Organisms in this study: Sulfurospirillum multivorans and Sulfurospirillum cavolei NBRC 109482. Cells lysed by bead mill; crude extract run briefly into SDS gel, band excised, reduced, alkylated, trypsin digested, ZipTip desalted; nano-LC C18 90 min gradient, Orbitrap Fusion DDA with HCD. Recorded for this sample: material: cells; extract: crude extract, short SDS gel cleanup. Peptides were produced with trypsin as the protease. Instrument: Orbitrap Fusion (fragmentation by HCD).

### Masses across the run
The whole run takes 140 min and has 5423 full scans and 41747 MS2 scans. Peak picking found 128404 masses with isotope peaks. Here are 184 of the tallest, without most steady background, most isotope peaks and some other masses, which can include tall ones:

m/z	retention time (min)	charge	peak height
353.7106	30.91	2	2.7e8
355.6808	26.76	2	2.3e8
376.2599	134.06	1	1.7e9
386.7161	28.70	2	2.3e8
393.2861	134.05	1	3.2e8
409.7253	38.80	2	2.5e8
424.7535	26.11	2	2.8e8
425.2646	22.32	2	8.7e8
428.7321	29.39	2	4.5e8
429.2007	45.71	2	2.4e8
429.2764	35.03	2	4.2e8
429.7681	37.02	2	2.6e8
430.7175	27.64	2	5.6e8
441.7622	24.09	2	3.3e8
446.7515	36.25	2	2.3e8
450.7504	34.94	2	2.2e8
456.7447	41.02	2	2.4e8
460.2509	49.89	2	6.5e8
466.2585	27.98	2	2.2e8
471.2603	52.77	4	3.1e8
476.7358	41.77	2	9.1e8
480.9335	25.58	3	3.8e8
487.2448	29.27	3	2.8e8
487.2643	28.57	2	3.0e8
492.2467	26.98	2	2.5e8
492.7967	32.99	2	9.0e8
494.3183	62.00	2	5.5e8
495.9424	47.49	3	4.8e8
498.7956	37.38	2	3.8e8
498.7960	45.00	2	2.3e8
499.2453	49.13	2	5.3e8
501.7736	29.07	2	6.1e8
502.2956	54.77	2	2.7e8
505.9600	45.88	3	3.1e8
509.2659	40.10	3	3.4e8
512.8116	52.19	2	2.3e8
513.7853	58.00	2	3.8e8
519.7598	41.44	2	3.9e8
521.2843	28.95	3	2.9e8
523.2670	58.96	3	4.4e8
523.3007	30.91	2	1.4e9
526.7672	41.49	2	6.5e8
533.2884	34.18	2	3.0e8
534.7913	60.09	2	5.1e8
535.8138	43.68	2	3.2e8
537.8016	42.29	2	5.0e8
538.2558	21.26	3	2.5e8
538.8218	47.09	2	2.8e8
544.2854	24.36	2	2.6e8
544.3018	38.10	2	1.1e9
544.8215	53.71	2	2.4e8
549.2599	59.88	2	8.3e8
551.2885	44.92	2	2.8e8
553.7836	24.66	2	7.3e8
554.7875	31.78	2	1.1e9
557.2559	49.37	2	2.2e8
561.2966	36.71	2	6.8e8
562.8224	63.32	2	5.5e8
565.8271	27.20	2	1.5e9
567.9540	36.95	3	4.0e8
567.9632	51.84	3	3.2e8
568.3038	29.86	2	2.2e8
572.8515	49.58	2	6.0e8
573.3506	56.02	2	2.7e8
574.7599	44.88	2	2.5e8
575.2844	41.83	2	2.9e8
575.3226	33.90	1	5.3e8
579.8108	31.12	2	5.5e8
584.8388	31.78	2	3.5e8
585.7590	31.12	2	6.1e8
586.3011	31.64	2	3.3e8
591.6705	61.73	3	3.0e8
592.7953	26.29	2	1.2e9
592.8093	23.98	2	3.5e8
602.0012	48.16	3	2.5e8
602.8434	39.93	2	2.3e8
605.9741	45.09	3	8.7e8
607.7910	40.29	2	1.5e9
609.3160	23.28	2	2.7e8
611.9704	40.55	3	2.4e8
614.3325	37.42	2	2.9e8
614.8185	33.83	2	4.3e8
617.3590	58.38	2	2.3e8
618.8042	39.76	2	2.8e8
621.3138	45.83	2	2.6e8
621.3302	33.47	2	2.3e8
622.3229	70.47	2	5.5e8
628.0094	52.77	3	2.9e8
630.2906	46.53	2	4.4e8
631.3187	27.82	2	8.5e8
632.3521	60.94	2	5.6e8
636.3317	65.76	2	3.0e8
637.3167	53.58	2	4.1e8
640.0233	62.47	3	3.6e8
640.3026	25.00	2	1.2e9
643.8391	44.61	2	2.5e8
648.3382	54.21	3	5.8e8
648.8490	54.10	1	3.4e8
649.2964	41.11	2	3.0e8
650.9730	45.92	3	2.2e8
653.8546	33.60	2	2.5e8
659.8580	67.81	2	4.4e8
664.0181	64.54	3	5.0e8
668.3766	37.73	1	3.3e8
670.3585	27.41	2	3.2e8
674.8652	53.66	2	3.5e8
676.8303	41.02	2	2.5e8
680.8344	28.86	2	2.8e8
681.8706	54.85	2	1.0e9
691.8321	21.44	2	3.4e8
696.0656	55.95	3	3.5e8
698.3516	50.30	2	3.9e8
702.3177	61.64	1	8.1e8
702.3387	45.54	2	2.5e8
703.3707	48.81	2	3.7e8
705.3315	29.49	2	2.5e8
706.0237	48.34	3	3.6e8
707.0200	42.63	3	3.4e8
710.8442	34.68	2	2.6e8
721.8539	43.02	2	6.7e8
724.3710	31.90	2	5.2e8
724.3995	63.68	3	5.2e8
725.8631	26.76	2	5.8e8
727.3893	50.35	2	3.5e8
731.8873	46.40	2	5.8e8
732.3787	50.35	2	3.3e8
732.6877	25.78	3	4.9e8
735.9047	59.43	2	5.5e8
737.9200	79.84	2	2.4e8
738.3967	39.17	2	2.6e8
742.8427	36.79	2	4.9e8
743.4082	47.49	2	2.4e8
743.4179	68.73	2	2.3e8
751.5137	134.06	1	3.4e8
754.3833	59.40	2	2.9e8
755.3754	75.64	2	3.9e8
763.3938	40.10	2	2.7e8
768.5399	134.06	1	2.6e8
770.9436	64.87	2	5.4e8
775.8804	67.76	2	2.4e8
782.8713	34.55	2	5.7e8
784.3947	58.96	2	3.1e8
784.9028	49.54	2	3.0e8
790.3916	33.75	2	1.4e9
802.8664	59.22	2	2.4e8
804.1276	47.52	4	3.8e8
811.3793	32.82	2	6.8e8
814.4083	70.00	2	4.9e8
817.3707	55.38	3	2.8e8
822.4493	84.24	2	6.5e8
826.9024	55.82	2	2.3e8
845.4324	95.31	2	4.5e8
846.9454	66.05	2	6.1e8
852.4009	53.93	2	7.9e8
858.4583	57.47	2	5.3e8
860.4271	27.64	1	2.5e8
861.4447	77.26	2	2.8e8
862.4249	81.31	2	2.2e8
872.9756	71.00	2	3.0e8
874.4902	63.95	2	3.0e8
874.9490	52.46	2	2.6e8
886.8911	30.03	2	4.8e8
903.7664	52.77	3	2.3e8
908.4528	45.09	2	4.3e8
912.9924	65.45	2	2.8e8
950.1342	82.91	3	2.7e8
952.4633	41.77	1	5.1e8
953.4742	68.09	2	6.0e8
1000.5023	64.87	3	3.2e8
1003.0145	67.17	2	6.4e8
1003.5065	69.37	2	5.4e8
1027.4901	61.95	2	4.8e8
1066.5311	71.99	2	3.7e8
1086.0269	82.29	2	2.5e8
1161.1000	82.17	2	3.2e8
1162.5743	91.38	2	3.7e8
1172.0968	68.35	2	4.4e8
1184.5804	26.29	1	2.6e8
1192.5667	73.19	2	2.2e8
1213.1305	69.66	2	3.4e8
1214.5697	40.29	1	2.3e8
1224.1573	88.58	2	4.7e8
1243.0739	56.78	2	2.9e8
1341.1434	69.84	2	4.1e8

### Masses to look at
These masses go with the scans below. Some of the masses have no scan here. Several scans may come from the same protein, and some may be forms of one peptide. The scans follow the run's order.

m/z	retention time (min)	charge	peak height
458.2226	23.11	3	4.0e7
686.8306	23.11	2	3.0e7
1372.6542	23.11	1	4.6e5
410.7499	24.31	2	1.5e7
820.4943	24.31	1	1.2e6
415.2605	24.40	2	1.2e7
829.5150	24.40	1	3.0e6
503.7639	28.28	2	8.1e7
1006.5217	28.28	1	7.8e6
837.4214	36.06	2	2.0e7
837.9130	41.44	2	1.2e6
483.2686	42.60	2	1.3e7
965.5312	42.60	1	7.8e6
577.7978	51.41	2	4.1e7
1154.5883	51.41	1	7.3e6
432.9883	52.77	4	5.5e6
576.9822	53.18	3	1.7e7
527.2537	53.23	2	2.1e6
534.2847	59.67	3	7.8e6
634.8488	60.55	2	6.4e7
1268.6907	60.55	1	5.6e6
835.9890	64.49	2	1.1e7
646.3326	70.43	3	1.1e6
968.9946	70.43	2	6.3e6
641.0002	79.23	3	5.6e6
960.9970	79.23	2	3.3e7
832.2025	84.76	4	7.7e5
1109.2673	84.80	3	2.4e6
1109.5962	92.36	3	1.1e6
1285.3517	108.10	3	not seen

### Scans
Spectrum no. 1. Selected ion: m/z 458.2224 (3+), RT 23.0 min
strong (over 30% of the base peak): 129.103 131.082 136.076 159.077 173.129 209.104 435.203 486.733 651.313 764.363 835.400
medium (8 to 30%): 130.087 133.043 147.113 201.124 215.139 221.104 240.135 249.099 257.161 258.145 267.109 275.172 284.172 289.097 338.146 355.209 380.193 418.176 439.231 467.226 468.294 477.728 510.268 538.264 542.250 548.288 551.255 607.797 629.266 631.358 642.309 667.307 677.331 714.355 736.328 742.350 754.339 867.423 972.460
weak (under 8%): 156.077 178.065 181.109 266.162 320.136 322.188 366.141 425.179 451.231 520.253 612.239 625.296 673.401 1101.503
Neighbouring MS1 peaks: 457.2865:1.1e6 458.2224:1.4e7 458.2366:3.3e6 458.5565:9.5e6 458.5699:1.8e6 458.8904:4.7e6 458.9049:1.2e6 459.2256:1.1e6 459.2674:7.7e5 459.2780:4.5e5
Rank 1: ASLEHASELC[Carbamidomethyl]QK (firm)
Labelled peaks: 147.11: y1 | 275.17: y2 | 435.20: y3 | 548.29: y4 | 677.33: y5 | 764.36: y6 | 835.40: y7 | 972.46: y8 | 486.73: y8 2+ | 1101.50: y9 | 551.26: y9 2+ | 607.80: y10 2+ | 651.31: y11 2+ | 159.08: b2 | 538.26: b5 | 129.10: y1-H2O | 130.09: y1-NH3 | 257.16: y2-H2O | 258.15: y2-NH3 | 418.18: y3-NH3 | 477.73: y8-H2O 2+ | 542.25: y9-H2O 2+ | 642.31: y11-H2O 2+ | 520.25: b5-H2O | 131.08: a2 | 510.27: a5 | 173.13: int. SL-CO | 181.11: int. HA-CO | 201.12: int. SL | 209.10: int. HA | 249.10: int. EH-H2O | 267.11: int. EH | 289.10: int. C[Carbamidomethyl]Q | 320.14: int. EHA-H2O | 338.15: int. EHA | 380.19: int. LEH | 425.18: int. EHAS | 451.23: int. LEHA | 467.23: int. SLEH | 133.04: imm. C(cam)

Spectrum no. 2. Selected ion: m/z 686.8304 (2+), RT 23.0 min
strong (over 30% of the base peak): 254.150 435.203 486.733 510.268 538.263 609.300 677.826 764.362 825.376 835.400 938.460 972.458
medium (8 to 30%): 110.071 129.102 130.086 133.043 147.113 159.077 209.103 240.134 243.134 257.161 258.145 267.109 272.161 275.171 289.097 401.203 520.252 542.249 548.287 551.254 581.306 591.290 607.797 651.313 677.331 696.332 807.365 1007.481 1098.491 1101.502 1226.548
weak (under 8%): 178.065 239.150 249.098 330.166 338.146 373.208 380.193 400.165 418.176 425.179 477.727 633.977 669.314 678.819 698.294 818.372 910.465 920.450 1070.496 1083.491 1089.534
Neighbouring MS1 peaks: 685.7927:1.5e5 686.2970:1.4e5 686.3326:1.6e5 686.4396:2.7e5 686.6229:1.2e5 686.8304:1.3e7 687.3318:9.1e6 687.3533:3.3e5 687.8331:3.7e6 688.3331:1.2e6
Same neutral mass as scan 1, at another charge and at about the same time. The peaks in common include scan 1's y6, y7, y8, y8 2+, y9, y9 2+, y10 2+ and y11 2+.
Rank 1: ASLEHASELC[Carbamidomethyl]QK (firm)
Labelled peaks: 147.11: y1 | 275.17: y2 | 435.20: y3 | 548.29: y4 | 677.33: y5 | 764.36: y6 | 835.40: y7 | 972.46: y8 | 486.73: y8 2+ | 1101.50: y9 | 551.25: y9 2+ | 607.80: y10 2+ | 651.31: y11 2+ | 159.08: b2 | 272.16: b3 | 401.20: b4 | 538.26: b5 | 609.30: b6 | 696.33: b7 | 825.38: b8 | 938.46: b9 | 1098.49: b10 | 1226.55: b11 | 129.10: y1-H2O | 130.09: y1-NH3 | 257.16: y2-H2O | 258.15: y2-NH3 | 418.18: y3-NH3 | 818.37: y7-NH3 | 477.73: y8-H2O 2+ | 1083.49: y9-H2O | 542.25: y9-H2O 2+ | 254.15: b3-H2O | 520.25: b5-H2O | 591.29: b6-H2O | 807.37: b8-H2O | 920.45: b9-H2O | 373.21: a4 | 510.27: a5 | 581.31: a6 | 910.47: a9 | 1070.50: a10 | 677.83: parent-H2O 2+ | 209.10: int. HA | 243.13: int. LE | 249.10: int. EH-H2O | 267.11: int. EH | 289.10: int. C[Carbamidomethyl]Q | 330.17: int. SLE | 338.15: int. EHA | 380.19: int. LEH | 425.18: int. EHAS | 110.07: imm. H | 133.04: imm. C(cam)

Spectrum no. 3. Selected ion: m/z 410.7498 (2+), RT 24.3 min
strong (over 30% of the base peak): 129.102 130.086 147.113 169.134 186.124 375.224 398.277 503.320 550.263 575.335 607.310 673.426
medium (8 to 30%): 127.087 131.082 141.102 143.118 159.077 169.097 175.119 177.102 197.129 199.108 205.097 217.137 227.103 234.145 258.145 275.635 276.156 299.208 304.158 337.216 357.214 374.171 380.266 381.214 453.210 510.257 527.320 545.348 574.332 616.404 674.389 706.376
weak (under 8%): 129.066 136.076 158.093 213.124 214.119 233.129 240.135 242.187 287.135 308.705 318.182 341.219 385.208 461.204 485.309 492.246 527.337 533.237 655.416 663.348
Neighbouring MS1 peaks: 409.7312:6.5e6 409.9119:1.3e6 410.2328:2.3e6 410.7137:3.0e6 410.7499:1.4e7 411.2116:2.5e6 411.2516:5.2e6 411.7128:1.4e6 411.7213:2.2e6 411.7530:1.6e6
Rank 1: FGIKVEK (firm)
Labelled peaks: 147.11: y1 | 276.16: y2 | 375.22: y3 | 503.32: y4 | 616.40: y5 | 308.71: y5 2+ | 673.43: y6 | 337.22: y6 2+ | 205.10: b2 | 318.18: b3 | 545.35: b5 | 674.39: b6 | 129.10: y1-H2O | 130.09: y1-NH3 | 258.15: y2-H2O | 357.21: y3-H2O | 485.31: y4-H2O | 655.42: y6-H2O | 527.34: b5-H2O | 177.10: a2 | 299.21: int. GIK | 398.28: int. GIKV
Likely co-fragmented peptide: NVPEFSK, charge 2, m/z 410.71; its peaks: 214.12: b2 | 234.15: y2 | 381.21: y3 | 510.26: y4 | 607.31: y5 | 706.38: y6

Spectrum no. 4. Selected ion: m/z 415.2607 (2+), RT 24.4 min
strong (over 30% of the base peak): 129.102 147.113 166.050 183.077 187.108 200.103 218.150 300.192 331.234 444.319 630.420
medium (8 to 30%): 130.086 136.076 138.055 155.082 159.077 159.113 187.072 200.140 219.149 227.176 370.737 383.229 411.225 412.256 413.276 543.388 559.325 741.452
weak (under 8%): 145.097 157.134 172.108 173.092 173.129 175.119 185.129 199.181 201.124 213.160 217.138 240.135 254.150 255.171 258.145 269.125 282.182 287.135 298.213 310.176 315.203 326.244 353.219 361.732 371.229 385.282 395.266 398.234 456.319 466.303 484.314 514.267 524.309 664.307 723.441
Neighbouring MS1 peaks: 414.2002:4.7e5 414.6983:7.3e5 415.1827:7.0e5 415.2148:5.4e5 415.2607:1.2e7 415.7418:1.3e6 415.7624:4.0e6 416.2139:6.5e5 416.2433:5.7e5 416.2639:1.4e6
Rank 1: AQSVLLAK (firm)
Labelled peaks: 147.11: y1 | 218.15: y2 | 331.23: y3 | 444.32: y4 | 543.39: y5 | 630.42: y6 | 200.10: b2 | 287.14: b3 | 129.10: y1-H2O | 130.09: y1-NH3 | 200.14: y2-H2O | 201.12: y2-NH3 | 741.45: y7-NH3 | 370.74: y7-H2O 2+ | 371.23: y7-NH3 2+ | 183.08: b2-NH3 | 269.13: b3-H2O | 172.11: a2 | 157.13: int. LA-CO | 159.11: int. SV-CO | 185.13: int. LA | 187.11: int. SV | 199.18: int. LL-CO | 213.16: int. VL | 227.18: int. LL | 282.18: int. SVL-H2O | 298.21: int. LLA | 300.19: int. SVL | 326.24: int. VLL | 413.28: int. SVLL

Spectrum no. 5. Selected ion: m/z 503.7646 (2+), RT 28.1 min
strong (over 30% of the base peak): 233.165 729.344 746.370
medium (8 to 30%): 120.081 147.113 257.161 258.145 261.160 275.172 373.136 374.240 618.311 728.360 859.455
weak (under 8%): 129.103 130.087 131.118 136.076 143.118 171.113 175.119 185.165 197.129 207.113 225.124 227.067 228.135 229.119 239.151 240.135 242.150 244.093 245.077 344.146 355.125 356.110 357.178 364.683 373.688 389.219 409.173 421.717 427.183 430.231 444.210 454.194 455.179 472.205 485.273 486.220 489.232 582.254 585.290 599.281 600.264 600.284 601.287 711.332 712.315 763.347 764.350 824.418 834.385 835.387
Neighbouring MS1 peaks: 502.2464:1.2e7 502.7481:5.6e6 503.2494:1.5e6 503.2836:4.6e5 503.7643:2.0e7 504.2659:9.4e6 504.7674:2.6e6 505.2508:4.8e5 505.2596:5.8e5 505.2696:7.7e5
Rank 1: FLQDEVQK (firm)
Labelled peaks: 147.11: y1 | 275.17: y2 | 374.24: y3 | 618.31: y5 | 746.37: y6 | 373.69: y6 2+ | 859.46: y7 | 430.23: y7 2+ | 261.16: b2 | 389.22: b3 | 129.10: y1-H2O | 130.09: y1-NH3 | 257.16: y2-H2O | 258.15: y2-NH3 | 485.27: y4-H2O | 601.29: y5-NH3 | 728.36: y6-H2O | 729.34: y6-NH3 | 364.68: y6-H2O 2+ | 421.72: y7-NH3 2+ | 233.17: a2 | 227.07: int. DE-H2O | 228.14: int. VQ | 229.12: int. EV | 242.15: int. LQ | 244.09: int. QD | 245.08: int. DE | 344.15: int. DEV | 355.13: int. QDE-H2O | 357.18: int. LQD | 373.14: int. QDE | 472.21: int. QDEV | 486.22: int. LQDE | 120.08: imm. F

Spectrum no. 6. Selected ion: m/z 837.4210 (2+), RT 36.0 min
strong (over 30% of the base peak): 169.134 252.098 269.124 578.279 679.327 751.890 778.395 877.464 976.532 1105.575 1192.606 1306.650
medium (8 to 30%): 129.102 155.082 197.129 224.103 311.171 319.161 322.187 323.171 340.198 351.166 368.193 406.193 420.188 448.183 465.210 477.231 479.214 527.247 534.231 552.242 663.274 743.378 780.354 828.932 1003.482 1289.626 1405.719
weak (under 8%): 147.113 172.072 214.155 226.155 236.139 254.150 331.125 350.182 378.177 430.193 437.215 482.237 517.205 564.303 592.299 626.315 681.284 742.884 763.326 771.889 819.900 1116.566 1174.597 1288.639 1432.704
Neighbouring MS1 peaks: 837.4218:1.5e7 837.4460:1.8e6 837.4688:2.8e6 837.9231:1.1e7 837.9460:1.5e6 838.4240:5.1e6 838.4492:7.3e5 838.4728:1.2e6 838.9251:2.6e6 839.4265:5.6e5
Rank 1: NGPVNSEVVVTTASGDK (firm)
Labelled peaks: 147.11: y1 | 319.16: y3 | 406.19: y4 | 477.23: y5 | 578.28: y6 | 679.33: y7 | 778.40: y8 | 877.46: y9 | 976.53: y10 | 1105.58: y11 | 1192.61: y12 | 1306.65: y13 | 1405.72: y14 | 751.89: y15 2+ | 172.07: b2 | 269.12: b3 | 368.19: b4 | 482.24: b5 | 129.10: y1-H2O | 1174.60: y12-H2O | 1288.64: y13-H2O | 1289.63: y13-NH3 | 742.88: y15-H2O 2+ | 743.38: y15-NH3 2+ | 771.89: y16-NH3 2+ | 252.10: b3-NH3 | 350.18: b4-H2O | 351.17: b4-NH3 | 465.21: b5-NH3 | 552.24: b6-NH3 | 681.28: b7-NH3 | 780.35: b8-NH3 | 340.20: a4 | 155.08: int. GP | 169.13: int. PV-CO | 197.13: int. PV | 254.15: int. GPV | 311.17: int. PVN | 331.13: int. NSE | 430.19: int. VNSE | 527.25: int. PVNSE | 626.32: int. PVNSEV

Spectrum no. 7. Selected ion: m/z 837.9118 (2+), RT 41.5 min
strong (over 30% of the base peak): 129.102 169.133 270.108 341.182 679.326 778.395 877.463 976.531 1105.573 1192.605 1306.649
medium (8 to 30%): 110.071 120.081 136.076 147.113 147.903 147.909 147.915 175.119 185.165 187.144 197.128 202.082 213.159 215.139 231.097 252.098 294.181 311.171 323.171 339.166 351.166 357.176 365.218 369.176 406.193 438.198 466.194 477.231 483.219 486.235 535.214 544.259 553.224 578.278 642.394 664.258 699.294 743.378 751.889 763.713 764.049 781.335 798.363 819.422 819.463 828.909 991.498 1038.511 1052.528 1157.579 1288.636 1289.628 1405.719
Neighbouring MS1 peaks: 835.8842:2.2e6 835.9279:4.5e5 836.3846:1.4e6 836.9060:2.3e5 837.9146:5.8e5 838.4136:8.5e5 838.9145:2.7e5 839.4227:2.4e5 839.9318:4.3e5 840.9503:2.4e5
Compared with scan 6, this peptide measures about 0.98 Da heavier. Recurring here: that scan's y8, y9, y10, y11, y12, y13, y14 and y15 2+. Moved by the same mass: scan 6's b3 to 270.11, b4 to 369.18, b5 to 483.22.
Rank 1: N[Deamidated]GPVNSEVVVTTASGDK (good)
Labelled peaks: 147.11: y1 | 406.19: y4 | 477.23: y5 | 578.28: y6 | 679.33: y7 | 778.40: y8 | 877.46: y9 | 976.53: y10 | 1105.57: y11 | 1192.61: y12 | 1306.65: y13 | 1405.72: y14 | 751.89: y15 2+ | 270.11: b3 | 369.18: b4 | 483.22: b5 | 699.29: b7 | 798.36: b8 | 129.10: y1-H2O | 1288.64: y13-H2O | 1289.63: y13-NH3 | 743.38: y15-NH3 2+ | 252.10: b3-H2O | 351.17: b4-H2O | 466.19: b5-NH3 | 553.22: b6-NH3 | 781.34: b8-NH3 | 341.18: a4 | 828.91: parent-H2O 2+ | 169.13: int. PV-CO | 197.13: int. PV | 202.08: int. NS | 311.17: int. PVN

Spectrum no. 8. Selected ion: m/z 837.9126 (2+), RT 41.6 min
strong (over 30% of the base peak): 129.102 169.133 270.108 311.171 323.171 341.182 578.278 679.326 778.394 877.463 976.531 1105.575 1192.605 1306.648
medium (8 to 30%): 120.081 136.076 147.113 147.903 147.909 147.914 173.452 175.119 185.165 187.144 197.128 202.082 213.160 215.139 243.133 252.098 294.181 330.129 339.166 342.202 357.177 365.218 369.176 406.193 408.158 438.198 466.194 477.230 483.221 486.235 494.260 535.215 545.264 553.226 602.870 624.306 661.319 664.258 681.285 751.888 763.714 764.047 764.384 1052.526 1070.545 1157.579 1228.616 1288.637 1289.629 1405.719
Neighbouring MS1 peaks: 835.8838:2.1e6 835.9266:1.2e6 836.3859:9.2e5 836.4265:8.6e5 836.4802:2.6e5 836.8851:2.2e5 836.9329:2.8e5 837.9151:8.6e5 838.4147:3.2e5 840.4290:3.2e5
Same precursor as scan 7 and at about the same time. The peaks in common include scan 7's y8, y9, y10, y11, y12, y13, y14 and y15 2+.
Rank 1: N[Deamidated]GPVNSEVVVTTASGDK (good)
Labelled peaks: 147.11: y1 | 406.19: y4 | 477.23: y5 | 578.28: y6 | 679.33: y7 | 778.39: y8 | 877.46: y9 | 976.53: y10 | 1105.58: y11 | 1192.61: y12 | 1306.65: y13 | 1405.72: y14 | 751.89: y15 2+ | 270.11: b3 | 369.18: b4 | 483.22: b5 | 129.10: y1-H2O | 661.32: y7-H2O | 1288.64: y13-H2O | 1289.63: y13-NH3 | 252.10: b3-H2O | 466.19: b5-NH3 | 553.23: b6-NH3 | 681.29: b7-H2O | 341.18: a4 | 169.13: int. PV-CO | 197.13: int. PV | 202.08: int. NS | 311.17: int. PVN

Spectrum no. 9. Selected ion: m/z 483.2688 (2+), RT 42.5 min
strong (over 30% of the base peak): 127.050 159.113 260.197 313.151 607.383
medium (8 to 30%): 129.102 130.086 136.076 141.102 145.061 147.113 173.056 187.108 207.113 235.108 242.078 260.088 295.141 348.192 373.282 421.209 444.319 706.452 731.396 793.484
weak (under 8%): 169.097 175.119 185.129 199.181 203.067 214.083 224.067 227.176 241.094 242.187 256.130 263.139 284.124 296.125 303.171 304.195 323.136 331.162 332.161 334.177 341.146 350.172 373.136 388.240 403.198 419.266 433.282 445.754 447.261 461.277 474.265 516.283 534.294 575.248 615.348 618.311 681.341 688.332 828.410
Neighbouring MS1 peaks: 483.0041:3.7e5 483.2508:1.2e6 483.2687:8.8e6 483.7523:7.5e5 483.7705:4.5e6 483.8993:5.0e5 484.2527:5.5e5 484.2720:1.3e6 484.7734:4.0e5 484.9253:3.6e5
Rank 1: GDSVYAIIK (firm)
Labelled peaks: 147.11: y1 | 260.20: y2 | 373.28: y3 | 444.32: y4 | 607.38: y5 | 304.20: y5 2+ | 706.45: y6 | 793.48: y7 | 173.06: b2 | 260.09: b3 | 129.10: y1-H2O | 130.09: y1-NH3 | 242.19: y2-H2O | 388.24: y7-H2O 2+ | 445.75: y8-H2O 2+ | 242.08: b3-H2O | 341.15: b4-H2O | 575.25: b6-H2O | 688.33: b7-H2O | 145.06: a2 | 474.27: parent-H2O 2+ | 159.11: int. SV-CO | 169.10: int. SV-H2O | 185.13: int. AI | 187.11: int. SV | 199.18: int. II-CO | 203.07: int. DS | 207.11: int. YA-CO | 227.18: int. II | 235.11: int. YA | 263.14: int. VY | 332.16: int. SVY-H2O | 334.18: int. VYA | 348.19: int. YAI | 350.17: int. SVY | 421.21: int. SVYA | 447.26: int. VYAI | 461.28: int. YAII | 136.08: imm. Y

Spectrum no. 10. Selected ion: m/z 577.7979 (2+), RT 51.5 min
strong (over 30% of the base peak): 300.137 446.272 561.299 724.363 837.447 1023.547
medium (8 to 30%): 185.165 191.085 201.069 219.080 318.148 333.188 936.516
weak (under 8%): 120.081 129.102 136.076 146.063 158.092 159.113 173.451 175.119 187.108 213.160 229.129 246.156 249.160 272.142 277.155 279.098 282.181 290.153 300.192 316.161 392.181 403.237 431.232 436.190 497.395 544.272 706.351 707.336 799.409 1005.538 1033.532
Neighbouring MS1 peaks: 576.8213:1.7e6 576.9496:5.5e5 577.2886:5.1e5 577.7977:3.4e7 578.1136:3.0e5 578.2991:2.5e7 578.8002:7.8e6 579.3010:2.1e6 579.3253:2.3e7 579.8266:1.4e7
Rank 1: MSVLYDISAR (firm)
Labelled peaks: 175.12: y1 | 246.16: y2 | 333.19: y3 | 446.27: y4 | 561.30: y5 | 724.36: y6 | 837.45: y7 | 936.52: y8 | 1023.55: y9 | 219.08: b2 | 318.15: b3 | 431.23: b4 | 158.09: y1-NH3 | 229.13: y2-NH3 | 316.16: y3-NH3 | 544.27: y5-NH3 | 706.35: y6-H2O | 707.34: y6-NH3 | 1005.54: y9-H2O | 201.07: b2-H2O | 300.14: b3-H2O | 191.09: a2 | 290.15: a3 | 403.24: a4 | 159.11: int. SV-CO | 185.17: int. VL-CO | 187.11: int. SV | 213.16: int. VL | 249.16: int. LY-CO | 277.16: int. LY | 279.10: int. YD | 282.18: int. SVL-H2O | 300.19: int. SVL | 392.18: int. LYD | 136.08: imm. Y

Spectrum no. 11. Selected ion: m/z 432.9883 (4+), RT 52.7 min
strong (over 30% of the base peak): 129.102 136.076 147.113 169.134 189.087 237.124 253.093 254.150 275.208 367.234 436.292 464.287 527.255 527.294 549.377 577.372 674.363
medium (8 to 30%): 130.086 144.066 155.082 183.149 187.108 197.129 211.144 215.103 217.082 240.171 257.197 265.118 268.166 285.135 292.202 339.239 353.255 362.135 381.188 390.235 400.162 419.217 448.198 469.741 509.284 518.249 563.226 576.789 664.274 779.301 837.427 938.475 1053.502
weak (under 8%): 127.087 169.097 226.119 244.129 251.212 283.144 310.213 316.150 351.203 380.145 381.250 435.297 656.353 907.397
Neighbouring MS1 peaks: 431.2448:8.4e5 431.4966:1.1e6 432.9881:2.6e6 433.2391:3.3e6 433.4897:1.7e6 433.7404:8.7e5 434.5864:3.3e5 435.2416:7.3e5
Rank 1: IPVGPLVDTYFHDKK (firm)
Labelled peaks: 147.11: y1 | 275.21: y2 | 390.24: y3 | 527.29: y4 | 674.36: y5 | 837.43: y6 | 419.22: y6 2+ | 938.48: y7 | 469.74: y7 2+ | 1053.50: y8 | 527.26: y8 2+ | 576.79: y9 2+ | 211.14: b2 | 310.21: b3 | 367.23: b4 | 464.29: b5 | 577.37: b6 | 129.10: y1-H2O | 130.09: y1-NH3 | 257.20: y2-H2O | 187.11: y3-NH3 2+ | 509.28: y4-H2O | 656.35: y5-H2O | 518.25: y8-H2O 2+ | 292.20: b3-H2O | 183.15: a2 | 339.24: a4 | 436.29: a5 | 549.38: a6 | 127.09: int. GP-CO | 155.08: int. GP | 169.13: int. PV-CO | 189.09: int. DT-CO | 197.13: int. PV | 215.10: int. VD | 217.08: int. DT | 237.12: int. TY-CO | 244.13: int. DK | 253.09: int. HD | 254.15: int. PVG | 265.12: int. TY | 268.17: int. GPL | 285.14: int. FH | 316.15: int. VDT | 351.20: int. PVGP | 362.14: int. DTY-H2O | 380.15: int. DTY | 381.19: int. HDK | 400.16: int. FHD | 448.20: int. YFH | 563.23: int. YFHD | 136.08: imm. Y

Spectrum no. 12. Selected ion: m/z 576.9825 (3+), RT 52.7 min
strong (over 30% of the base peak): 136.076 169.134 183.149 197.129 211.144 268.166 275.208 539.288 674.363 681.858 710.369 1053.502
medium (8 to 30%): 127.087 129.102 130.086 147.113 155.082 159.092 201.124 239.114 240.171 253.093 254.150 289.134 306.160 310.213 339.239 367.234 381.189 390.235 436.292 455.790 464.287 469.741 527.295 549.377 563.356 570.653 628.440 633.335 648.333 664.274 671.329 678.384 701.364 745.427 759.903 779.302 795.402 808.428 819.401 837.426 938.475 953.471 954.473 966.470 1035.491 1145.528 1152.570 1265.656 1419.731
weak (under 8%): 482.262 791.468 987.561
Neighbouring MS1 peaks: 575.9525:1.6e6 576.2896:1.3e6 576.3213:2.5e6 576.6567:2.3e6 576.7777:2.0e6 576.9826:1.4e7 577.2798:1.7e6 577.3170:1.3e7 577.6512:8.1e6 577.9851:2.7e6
The same neutral mass as scan 11, in a different charge state and at about the same time. The peaks in common include that scan's y2, y3, y4, y5, y6, y7, y7 2+ and y8.
Rank 1: IPVGPLVDTYFHDKK (firm)
Labelled peaks: 147.11: y1 | 275.21: y2 | 390.24: y3 | 527.30: y4 | 674.36: y5 | 837.43: y6 | 938.48: y7 | 469.74: y7 2+ | 1053.50: y8 | 1152.57: y9 | 1265.66: y10 | 633.34: y10 2+ | 681.86: y11 2+ | 1419.73: y12 | 710.37: y12 2+ | 759.90: y13 2+ | 808.43: y14 2+ | 539.29: y14 3+ | 211.14: b2 | 310.21: b3 | 367.23: b4 | 464.29: b5 | 791.47: b8 | 129.10: y1-H2O | 130.09: y1-NH3 | 1035.49: y8-H2O | 701.36: y12-H2O 2+ | 183.15: a2 | 339.24: a4 | 436.29: a5 | 127.09: int. GP-CO | 155.08: int. GP | 169.13: int. PV-CO | 197.13: int. PV | 253.09: int. HD | 254.15: int. PVG | 268.17: int. GPL | 381.19: int. HDK | 563.36: int. PVGPLV | 136.08: imm. Y

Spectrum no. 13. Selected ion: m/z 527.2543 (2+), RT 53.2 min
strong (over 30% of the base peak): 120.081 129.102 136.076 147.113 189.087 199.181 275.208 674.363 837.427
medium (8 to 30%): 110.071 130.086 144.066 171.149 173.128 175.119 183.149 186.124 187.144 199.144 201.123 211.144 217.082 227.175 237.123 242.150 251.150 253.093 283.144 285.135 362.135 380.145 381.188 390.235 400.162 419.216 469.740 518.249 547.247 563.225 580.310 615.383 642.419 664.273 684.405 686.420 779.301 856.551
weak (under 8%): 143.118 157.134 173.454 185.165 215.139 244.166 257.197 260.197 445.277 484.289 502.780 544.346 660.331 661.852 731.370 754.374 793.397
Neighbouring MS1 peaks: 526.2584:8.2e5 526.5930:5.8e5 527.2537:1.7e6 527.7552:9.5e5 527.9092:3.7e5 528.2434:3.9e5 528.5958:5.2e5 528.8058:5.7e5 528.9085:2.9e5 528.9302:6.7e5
Relative to scan 11, the neutral mass is about 675.43 Da lighter. The peaks in common include that scan's y1, y2, y3, y5, y6, y6 2+ and y7 2+.
Rank 1: DTYFHDKK (firm)
Labelled peaks: 147.11: y1 | 275.21: y2 | 390.24: y3 | 674.36: y5 | 837.43: y6 | 419.22: y6 2+ | 469.74: y7 2+ | 217.08: b2 | 380.15: b3 | 664.27: b5 | 779.30: b6 | 129.10: y1-H2O | 130.09: y1-NH3 | 257.20: y2-H2O | 362.14: b3-H2O | 189.09: a2 | 518.25: parent-H2O 2+ | 253.09: int. HD | 285.14: int. FH | 381.19: int. HDK | 400.16: int. FHD | 563.23: int. YFHD | 110.07: imm. H | 120.08: imm. F | 136.08: imm. Y

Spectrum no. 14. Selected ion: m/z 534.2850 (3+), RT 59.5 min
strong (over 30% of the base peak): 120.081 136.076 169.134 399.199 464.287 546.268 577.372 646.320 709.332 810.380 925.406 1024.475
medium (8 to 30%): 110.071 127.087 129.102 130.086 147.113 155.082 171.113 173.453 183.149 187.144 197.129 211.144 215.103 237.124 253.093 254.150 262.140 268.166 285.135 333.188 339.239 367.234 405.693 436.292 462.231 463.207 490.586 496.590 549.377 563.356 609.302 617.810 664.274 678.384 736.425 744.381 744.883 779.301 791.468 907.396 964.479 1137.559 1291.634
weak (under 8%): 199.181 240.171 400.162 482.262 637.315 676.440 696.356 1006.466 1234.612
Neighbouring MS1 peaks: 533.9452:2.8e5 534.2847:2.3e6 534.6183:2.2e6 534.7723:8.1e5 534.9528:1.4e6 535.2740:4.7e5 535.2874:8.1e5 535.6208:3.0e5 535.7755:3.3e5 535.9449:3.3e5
Compared with scan 11, this peptide measures about 128.09 Da lighter. Recurring here: that scan's b2, b4, b5, b6 and y1. Shifted by that mass: that scan's y3 to 262.14 (y2 here), y4 to 399.20 (y3 here), y5 to 546.27 (y4 here), y6 to 709.33 (y5 here), y7 to 810.38 (y6 here).
Rank 1: IPVGPLVDTYFHDK (firm)
Labelled peaks: 147.11: y1 | 262.14: y2 | 399.20: y3 | 546.27: y4 | 709.33: y5 | 810.38: y6 | 405.69: y6 2+ | 925.41: y7 | 463.21: y7 2+ | 1024.48: y8 | 1137.56: y9 | 1234.61: y10 | 617.81: y10 2+ | 1291.63: y11 | 646.32: y11 2+ | 744.38: y13 2+ | 496.59: y13 3+ | 211.14: b2 | 367.23: b4 | 464.29: b5 | 577.37: b6 | 676.44: b7 | 791.47: b8 | 129.10: y1-H2O | 130.09: y1-NH3 | 907.40: y7-H2O | 1006.47: y8-H2O | 609.30: y10-NH3 2+ | 637.32: y11-H2O 2+ | 183.15: a2 | 339.24: a4 | 436.29: a5 | 549.38: a6 | 127.09: int. GP-CO | 155.08: int. GP | 169.13: int. PV-CO | 197.13: int. PV | 215.10: int. VD | 253.09: int. HD | 254.15: int. PVG | 268.17: int. GPL | 285.14: int. FH | 400.16: int. FHD | 563.36: int. PVGPLV | 110.07: imm. H | 120.08: imm. F | 136.08: imm. Y | 744.88: y13 2+ 13C

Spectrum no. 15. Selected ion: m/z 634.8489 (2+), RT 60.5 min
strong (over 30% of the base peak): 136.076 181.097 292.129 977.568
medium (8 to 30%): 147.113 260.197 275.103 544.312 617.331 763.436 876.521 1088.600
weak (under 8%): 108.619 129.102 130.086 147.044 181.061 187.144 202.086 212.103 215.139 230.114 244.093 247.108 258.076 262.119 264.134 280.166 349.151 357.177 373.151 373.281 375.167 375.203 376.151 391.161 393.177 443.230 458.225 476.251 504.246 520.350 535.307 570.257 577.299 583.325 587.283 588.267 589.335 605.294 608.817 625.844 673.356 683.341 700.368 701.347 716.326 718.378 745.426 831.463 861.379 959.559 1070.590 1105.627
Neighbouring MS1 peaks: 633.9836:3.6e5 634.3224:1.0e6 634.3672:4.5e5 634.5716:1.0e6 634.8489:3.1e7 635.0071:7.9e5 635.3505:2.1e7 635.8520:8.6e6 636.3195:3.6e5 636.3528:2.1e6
Rank 1: YQTIENFLIK (firm)
Labelled peaks: 147.11: y1 | 260.20: y2 | 373.28: y3 | 520.35: y4 | 763.44: y6 | 876.52: y7 | 977.57: y8 | 1105.63: y9 | 292.13: b2 | 393.18: b3 | 129.10: y1-H2O | 130.09: y1-NH3 | 745.43: y6-H2O | 959.56: y8-H2O | 1088.60: y9-NH3 | 544.31: y9-H2O 2+ | 275.10: b2-NH3 | 375.17: b3-H2O | 376.15: b3-NH3 | 264.13: a2 | 625.84: parent-H2O 2+ | 187.14: int. TI-CO | 212.10: int. QT-H2O | 215.14: int. TI | 230.11: int. QT | 244.09: int. EN | 262.12: int. NF | 357.18: int. IEN | 373.15: int. ENF-H2O | 375.20: int. NFL | 391.16: int. ENF | 458.23: int. TIEN | 504.25: int. IENF | 136.08: imm. Y

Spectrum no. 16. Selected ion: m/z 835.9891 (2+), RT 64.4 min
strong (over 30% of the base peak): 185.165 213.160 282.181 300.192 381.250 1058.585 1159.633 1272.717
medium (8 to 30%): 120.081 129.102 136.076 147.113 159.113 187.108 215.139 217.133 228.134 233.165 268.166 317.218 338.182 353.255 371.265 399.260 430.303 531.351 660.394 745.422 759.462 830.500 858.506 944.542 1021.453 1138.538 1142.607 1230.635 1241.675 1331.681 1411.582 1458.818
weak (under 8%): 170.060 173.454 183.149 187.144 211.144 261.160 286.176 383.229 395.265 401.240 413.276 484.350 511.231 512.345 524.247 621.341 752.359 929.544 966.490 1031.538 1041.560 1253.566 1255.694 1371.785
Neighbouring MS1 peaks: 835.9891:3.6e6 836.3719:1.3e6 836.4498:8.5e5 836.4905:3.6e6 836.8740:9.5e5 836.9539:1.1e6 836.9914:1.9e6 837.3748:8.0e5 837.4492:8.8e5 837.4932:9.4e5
Rank 1: IVSVITNNAVETLGLK (firm)
Labelled peaks: 147.11: y1 | 317.22: y3 | 430.30: y4 | 531.35: y5 | 660.39: y6 | 759.46: y7 | 830.50: y8 | 944.54: y9 | 1058.59: y10 | 1159.63: y11 | 1272.72: y12 | 1371.79: y13 | 1458.82: y14 | 213.16: b2 | 300.19: b3 | 399.26: b4 | 512.35: b5 | 1241.68: b12 | 129.10: y1-H2O | 413.28: y4-NH3 | 1041.56: y10-NH3 | 1142.61: y11-NH3 | 1255.69: y12-NH3 | 282.18: b3-H2O | 381.25: b4-H2O | 185.17: a2 | 371.27: a4 | 484.35: a5 | 159.11: int. VS-CO | 187.11: int. VS | 187.14: int. IT-CO | 215.14: int. IT | 268.17: int. VSV-H2O | 286.18: int. VSV | 401.24: int. SVIT

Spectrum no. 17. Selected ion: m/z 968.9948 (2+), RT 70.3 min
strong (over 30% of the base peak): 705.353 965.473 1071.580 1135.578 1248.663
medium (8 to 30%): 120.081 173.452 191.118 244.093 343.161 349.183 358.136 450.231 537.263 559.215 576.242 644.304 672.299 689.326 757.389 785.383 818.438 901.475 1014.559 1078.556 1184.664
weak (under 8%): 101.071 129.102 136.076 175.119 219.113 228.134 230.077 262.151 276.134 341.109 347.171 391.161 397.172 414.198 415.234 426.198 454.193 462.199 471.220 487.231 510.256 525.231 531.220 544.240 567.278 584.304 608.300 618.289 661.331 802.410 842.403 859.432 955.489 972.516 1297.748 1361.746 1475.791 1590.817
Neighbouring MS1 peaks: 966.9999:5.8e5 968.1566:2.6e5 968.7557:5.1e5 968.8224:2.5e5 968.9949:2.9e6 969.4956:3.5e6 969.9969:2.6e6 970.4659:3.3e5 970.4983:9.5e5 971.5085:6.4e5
Rank 1: AFQDNLLGIM[Oxidation]LPASTSSR (firm)
Labelled peaks: 175.12: y1 | 262.15: y2 | 349.18: y3 | 450.23: y4 | 537.26: y5 | 608.30: y6 | 705.35: y7 | 818.44: y8 | 965.47: y9 | 1078.56: y10 | 1135.58: y11 | 1248.66: y12 | 1361.75: y13 | 1475.79: y14 | 1590.82: y15 | 219.11: b2 | 347.17: b3 | 462.20: b4 | 576.24: b5 | 689.33: b6 | 802.41: b7 | 859.43: b8 | 972.52: b9 | 901.48: y9-CH4SO | 1014.56: y10-CH4SO | 1071.58: y11-CH4SO | 1184.66: y12-CH4SO | 1297.75: y13-CH4SO | 559.22: b5-NH3 | 672.30: b6-NH3 | 785.38: b7-NH3 | 842.40: b8-NH3 | 955.49: b9-NH3 | 191.12: a2 | 661.33: a6 | 228.13: int. NL | 230.08: int. DN | 244.09: int. QD | 276.13: int. FQ | 343.16: int. DNL | 358.14: int. QDN | 391.16: int. FQD | 471.22: int. QDNL | 101.07: imm. Q | 120.08: imm. F

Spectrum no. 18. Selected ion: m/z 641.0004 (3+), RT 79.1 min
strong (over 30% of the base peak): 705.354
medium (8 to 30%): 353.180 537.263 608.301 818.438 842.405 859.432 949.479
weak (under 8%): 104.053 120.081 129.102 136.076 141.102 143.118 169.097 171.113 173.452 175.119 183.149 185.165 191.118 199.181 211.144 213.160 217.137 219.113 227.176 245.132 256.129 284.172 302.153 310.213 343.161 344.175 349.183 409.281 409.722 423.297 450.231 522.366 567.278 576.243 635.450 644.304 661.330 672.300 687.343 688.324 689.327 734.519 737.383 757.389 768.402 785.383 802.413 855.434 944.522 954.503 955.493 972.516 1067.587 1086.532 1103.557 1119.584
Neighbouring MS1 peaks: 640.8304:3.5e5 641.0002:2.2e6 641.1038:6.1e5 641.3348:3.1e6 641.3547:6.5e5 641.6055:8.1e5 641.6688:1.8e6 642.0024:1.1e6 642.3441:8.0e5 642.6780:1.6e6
Compared with scan 17, the neutral mass is about 16.00 Da lighter. Shared peaks include scan 17's b9, y1, y3, y4, y5, y6, y7 and y8. Shifted by that mass: scan 17's y9 to 949.48, y11 to 1119.58.
Rank 1: AFQDNLLGIMLPASTSSR (firm)
Labelled peaks: 175.12: y1 | 349.18: y3 | 450.23: y4 | 537.26: y5 | 608.30: y6 | 705.35: y7 | 353.18: y7 2+ | 818.44: y8 | 409.72: y8 2+ | 949.48: y9 | 1119.58: y11 | 219.11: b2 | 576.24: b5 | 689.33: b6 | 802.41: b7 | 859.43: b8 | 972.52: b9 | 1103.56: b10 | 687.34: y7-H2O | 688.32: y7-NH3 | 344.18: y7-H2O 2+ | 672.30: b6-NH3 | 785.38: b7-NH3 | 842.41: b8-NH3 | 954.50: b9-H2O | 955.49: b9-NH3 | 1086.53: b10-NH3 | 191.12: a2 | 661.33: a6 | 944.52: a9 | 141.10: int. PA-CO | 143.12: int. LG-CO | 169.10: int. PA | 171.11: int. LG | 183.15: int. LP-CO | 199.18: int. LL-CO | 211.14: int. LP | 217.14: int. IM-CO | 227.18: int. LL | 245.13: int. IM | 256.13: int. PAS | 302.15: int. GIM | 343.16: int. DNL | 104.05: imm. M | 120.08: imm. F

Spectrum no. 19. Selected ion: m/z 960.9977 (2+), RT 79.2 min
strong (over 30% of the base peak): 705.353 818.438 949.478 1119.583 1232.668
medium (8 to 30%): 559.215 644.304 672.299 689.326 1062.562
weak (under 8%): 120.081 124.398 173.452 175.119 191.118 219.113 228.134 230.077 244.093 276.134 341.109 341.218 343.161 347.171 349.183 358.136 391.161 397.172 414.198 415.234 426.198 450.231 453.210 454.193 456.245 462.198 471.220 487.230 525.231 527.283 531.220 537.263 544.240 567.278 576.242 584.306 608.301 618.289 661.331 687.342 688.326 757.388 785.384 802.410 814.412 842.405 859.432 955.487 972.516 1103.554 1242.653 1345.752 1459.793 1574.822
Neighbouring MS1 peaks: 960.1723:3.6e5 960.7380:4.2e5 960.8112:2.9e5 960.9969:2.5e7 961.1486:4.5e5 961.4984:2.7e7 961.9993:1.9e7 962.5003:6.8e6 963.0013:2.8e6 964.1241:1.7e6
The same neutral mass as scan 18, in a different charge state and at about the same time. The peaks in common include that scan's y3, y4, y5, y6, y7, y8, y9 and y11.
Rank 1: AFQDNLLGIMLPASTSSR (firm)
Labelled peaks: 175.12: y1 | 349.18: y3 | 450.23: y4 | 537.26: y5 | 608.30: y6 | 705.35: y7 | 818.44: y8 | 949.48: y9 | 1062.56: y10 | 1119.58: y11 | 1232.67: y12 | 1345.75: y13 | 1459.79: y14 | 1574.82: y15 | 219.11: b2 | 347.17: b3 | 462.20: b4 | 576.24: b5 | 689.33: b6 | 802.41: b7 | 859.43: b8 | 972.52: b9 | 1103.55: b10 | 687.34: y7-H2O | 688.33: y7-NH3 | 559.22: b5-NH3 | 672.30: b6-NH3 | 785.38: b7-NH3 | 842.41: b8-NH3 | 955.49: b9-NH3 | 191.12: a2 | 661.33: a6 | 228.13: int. NL | 230.08: int. DN | 244.09: int. QD | 276.13: int. FQ | 341.22: int. NLL | 343.16: int. DNL | 358.14: int. QDN | 391.16: int. FQD | 415.23: int. LGIM | 456.25: int. DNLL | 471.22: int. QDNL | 120.08: imm. F

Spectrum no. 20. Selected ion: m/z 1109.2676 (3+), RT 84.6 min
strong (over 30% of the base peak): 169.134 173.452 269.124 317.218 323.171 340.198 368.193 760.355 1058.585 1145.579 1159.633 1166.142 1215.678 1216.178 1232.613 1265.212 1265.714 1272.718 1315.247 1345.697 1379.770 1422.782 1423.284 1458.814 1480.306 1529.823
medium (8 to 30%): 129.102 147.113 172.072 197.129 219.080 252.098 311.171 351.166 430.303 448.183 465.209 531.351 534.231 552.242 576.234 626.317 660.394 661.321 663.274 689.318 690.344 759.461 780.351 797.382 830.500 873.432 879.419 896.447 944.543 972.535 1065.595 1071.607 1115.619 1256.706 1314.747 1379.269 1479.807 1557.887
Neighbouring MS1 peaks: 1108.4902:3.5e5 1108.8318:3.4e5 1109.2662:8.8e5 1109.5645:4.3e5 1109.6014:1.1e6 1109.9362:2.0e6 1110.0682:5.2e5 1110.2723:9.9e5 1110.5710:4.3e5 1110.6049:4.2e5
Relative to scan 6, this peptide measures about 1651.95 Da heavier. The peaks in common include scan 6's b2, b3, b4 and y1.
Rank 1: NGPVNSEVVVTTASGDKIVSVITNNAVETLGLK (firm)
Labelled peaks: 147.11: y1 | 317.22: y3 | 430.30: y4 | 531.35: y5 | 660.39: y6 | 759.46: y7 | 830.50: y8 | 944.54: y9 | 1058.59: y10 | 1159.63: y11 | 1272.72: y12 | 1458.81: y14 | 1557.89: y15 | 1115.62: y22 2+ | 1166.14: y23 2+ | 1215.68: y24 2+ | 1265.21: y25 2+ | 1314.75: y26 2+ | 1379.27: y27 2+ | 1422.78: y28 2+ | 1479.81: y29 2+ | 172.07: b2 | 269.12: b3 | 368.19: b4 | 797.38: b8 | 896.45: b9 | 129.10: y1-H2O | 1256.71: y25-NH3 2+ | 252.10: b3-NH3 | 351.17: b4-NH3 | 465.21: b5-NH3 | 552.24: b6-NH3 | 780.35: b8-NH3 | 879.42: b9-NH3 | 340.20: a4 | 169.13: int. PV-CO | 197.13: int. PV | 311.17: int. PVN | 626.32: int. PVNSEV | 1216.18: y24 2+ 13C | 1265.71: y25 2+ 13C | 1315.25: y26 2+ 13C | 1379.77: y27 2+ 13C | 1423.28: y28 2+ 13C

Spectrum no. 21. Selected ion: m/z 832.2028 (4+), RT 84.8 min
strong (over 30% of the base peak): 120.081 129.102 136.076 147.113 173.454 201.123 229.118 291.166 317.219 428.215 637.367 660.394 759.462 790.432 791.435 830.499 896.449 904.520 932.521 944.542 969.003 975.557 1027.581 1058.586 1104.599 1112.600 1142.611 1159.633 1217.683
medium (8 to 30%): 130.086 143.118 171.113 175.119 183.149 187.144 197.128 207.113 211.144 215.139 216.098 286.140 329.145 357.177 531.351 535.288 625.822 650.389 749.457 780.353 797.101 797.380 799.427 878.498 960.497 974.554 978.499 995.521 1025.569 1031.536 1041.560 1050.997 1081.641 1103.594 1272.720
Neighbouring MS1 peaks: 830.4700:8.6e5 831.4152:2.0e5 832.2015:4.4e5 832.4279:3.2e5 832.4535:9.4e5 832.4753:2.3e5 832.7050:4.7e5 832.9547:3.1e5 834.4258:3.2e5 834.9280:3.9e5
The same neutral mass as scan 20, in a different charge state and at about the same time. Shared peaks include that scan's y5, y6, y7, y8, y9, y10, y11 and y12.
Rank 1: NGPVNSEVVVTTASGDKIVSVITNNAVETLGLK (good)
Labelled peaks: 147.11: y1 | 317.22: y3 | 531.35: y5 | 660.39: y6 | 759.46: y7 | 830.50: y8 | 944.54: y9 | 1058.59: y10 | 1159.63: y11 | 1272.72: y12 | 797.38: b8 | 896.45: b9 | 995.52: b10 | 129.10: y1-H2O | 130.09: y1-NH3 | 1041.56: y10-NH3 | 1142.61: y11-NH3 | 780.35: b8-NH3 | 978.50: b10-NH3 | 969.00: b20-H2O 2+ | 216.10: int. ASG

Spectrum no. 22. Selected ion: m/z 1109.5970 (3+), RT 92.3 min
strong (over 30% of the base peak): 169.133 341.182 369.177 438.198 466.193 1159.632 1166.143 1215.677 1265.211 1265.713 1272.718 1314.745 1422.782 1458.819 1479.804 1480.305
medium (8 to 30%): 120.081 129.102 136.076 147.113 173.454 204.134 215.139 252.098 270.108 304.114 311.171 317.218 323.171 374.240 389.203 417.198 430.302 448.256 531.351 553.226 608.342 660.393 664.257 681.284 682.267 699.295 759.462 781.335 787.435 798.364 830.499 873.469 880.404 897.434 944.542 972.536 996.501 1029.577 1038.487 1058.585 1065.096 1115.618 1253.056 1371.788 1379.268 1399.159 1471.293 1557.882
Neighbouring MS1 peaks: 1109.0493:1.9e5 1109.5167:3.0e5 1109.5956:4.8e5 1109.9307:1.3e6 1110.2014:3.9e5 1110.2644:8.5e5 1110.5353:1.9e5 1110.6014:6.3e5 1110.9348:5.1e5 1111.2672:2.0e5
Relative to scan 21, the neutral mass is about 0.99 Da heavier. The peaks in common include that scan's y5, y6, y7, y8, y9, y10, y11 and y12. Moved by the same mass: that scan's b8 to 798.36, b9 to 897.43, b10 to 996.50.
Rank 1: N[Deamidated]GPVNSEVVVTTASGDKIVSVITNNAVETLGLK (good)
Labelled peaks: 147.11: y1 | 317.22: y3 | 430.30: y4 | 531.35: y5 | 660.39: y6 | 759.46: y7 | 830.50: y8 | 944.54: y9 | 1058.59: y10 | 1159.63: y11 | 1272.72: y12 | 1371.79: y13 | 1458.82: y14 | 1557.88: y15 | 1029.58: y20 2+ | 1065.10: y21 2+ | 1115.62: y22 2+ | 1166.14: y23 2+ | 1215.68: y24 2+ | 1265.21: y25 2+ | 1314.75: y26 2+ | 1379.27: y27 2+ | 1422.78: y28 2+ | 1479.80: y29 2+ | 270.11: b3 | 369.18: b4 | 699.30: b7 | 798.36: b8 | 897.43: b9 | 996.50: b10 | 129.10: y1-H2O | 1471.29: y29-NH3 2+ | 252.10: b3-H2O | 466.19: b5-NH3 | 553.23: b6-NH3 | 681.28: b7-H2O | 682.27: b7-NH3 | 781.34: b8-NH3 | 880.40: b9-NH3 | 341.18: a4 | 215.14: int. IT | 311.17: int. PVN | 1265.71: y25 2+ 13C | 1480.31: y29 2+ 13C

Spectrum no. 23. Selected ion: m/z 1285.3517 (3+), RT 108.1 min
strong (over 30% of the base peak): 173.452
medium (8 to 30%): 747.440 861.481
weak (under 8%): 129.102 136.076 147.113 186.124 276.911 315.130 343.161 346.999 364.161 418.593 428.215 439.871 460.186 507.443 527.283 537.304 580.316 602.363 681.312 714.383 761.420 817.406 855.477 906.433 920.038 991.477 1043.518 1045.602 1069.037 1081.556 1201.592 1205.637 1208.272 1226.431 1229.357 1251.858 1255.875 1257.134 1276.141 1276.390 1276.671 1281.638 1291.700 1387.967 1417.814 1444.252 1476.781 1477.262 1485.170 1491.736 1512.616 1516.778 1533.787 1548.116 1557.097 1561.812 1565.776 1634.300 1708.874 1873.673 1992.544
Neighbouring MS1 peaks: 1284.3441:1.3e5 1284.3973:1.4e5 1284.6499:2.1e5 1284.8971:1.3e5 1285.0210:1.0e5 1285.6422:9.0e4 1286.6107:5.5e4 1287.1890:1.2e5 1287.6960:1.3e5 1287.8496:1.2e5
Rank 1: ENALVLGTGNKSEILLGYGTIFGDLAC[Carbamidomethyl]AINPIGGLYK at M+2 (good)
Labelled peaks: 147.11: y1 | 537.30: y5 | 747.44: y7 | 861.48: y8 | 1045.60: y10 | 1205.64: y11 | 1276.67: y12 | 1561.81: y15 | 1708.87: y16 | 315.13: b3 | 428.22: b4 | 527.28: b5 | 855.48: b17 2+ | 129.10: y1-H2O | 761.42: b15-H2O 2+ | 460.19: int. DLAC[Carbamidomethyl] | 136.08: imm. Y

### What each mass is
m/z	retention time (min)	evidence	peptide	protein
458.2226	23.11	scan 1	ASLEHASELC[Carbamidomethyl]QK	nadE
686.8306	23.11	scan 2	ASLEHASELC[Carbamidomethyl]QK	nadE
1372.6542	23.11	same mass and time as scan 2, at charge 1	ASLEHASELC[Carbamidomethyl]QK	nadE
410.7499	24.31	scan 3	FGIKVEK	nadE
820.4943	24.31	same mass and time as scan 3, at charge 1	FGIKVEK	nadE
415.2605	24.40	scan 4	AQSVLLAK	Molybdenum-pterin binding protein (A0AA86APM4)
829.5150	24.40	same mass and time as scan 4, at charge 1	AQSVLLAK	Molybdenum-pterin binding protein (A0AA86APM4)
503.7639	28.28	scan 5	FLQDEVQK	nadE
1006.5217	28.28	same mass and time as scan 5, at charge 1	FLQDEVQK	nadE
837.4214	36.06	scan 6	NGPVNSEVVVTTASGDK	Molybdenum-pterin binding protein (A0AA86APM4)
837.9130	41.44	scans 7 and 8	N[Deamidated]GPVNSEVVVTTASGDK	Molybdenum-pterin binding protein (A0AA86APM4)
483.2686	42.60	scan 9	GDSVYAIIK	Molybdenum-pterin binding protein (A0AA86APM4)
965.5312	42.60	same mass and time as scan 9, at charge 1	GDSVYAIIK	Molybdenum-pterin binding protein (A0AA86APM4)
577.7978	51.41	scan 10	MSVLYDISAR	nadE
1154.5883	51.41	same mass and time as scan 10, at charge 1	MSVLYDISAR	nadE
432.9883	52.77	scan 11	IPVGPLVDTYFHDKK	nadE
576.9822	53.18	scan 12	IPVGPLVDTYFHDKK	nadE
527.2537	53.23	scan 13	DTYFHDKK	nadE
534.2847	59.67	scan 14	IPVGPLVDTYFHDK	nadE
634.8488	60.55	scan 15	YQTIENFLIK	nadE
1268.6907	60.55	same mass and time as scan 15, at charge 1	YQTIENFLIK	nadE
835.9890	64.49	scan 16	IVSVITNNAVETLGLK	Molybdenum-pterin binding protein (A0AA86APM4)
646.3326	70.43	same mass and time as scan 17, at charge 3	AFQDNLLGIM[Oxidation]LPASTSSR	nadE
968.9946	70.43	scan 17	AFQDNLLGIM[Oxidation]LPASTSSR	nadE
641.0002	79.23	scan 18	AFQDNLLGIMLPASTSSR	nadE
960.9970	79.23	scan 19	AFQDNLLGIMLPASTSSR	nadE
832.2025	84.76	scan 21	NGPVNSEVVVTTASGDKIVSVITNNAVETLGLK	Molybdenum-pterin binding protein (A0AA86APM4)
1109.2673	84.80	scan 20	NGPVNSEVVVTTASGDKIVSVITNNAVETLGLK	Molybdenum-pterin binding protein (A0AA86APM4)
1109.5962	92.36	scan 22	N[Deamidated]GPVNSEVVVTTASGDKIVSVITNNAVETLGLK	Molybdenum-pterin binding protein (A0AA86APM4)
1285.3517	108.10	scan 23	ENALVLGTGNKSEILLGYGTIFGDLAC[Carbamidomethyl]AINPIGGLYK at M+2	nadE

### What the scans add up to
- Scans 1, 2, 3, 5, 10, 11, 12, 13, 14, 15, 17, 18, 19 and 23: 10 peptides of NH(3)-dependent NAD(+) synthetase (nadE, A0AA86AMJ9). These scans cover residues 4-21, 47-98 and 114-160 of its 255 residues.
- Scans 4, 6, 7, 8, 9, 16, 20, 21 and 22: 5 peptides of Molybdenum-pterin binding protein (SMUL_2224, A0AA86APM4). These scans cover residues 18-50, 61-68 and 124-132 of its 141 residues.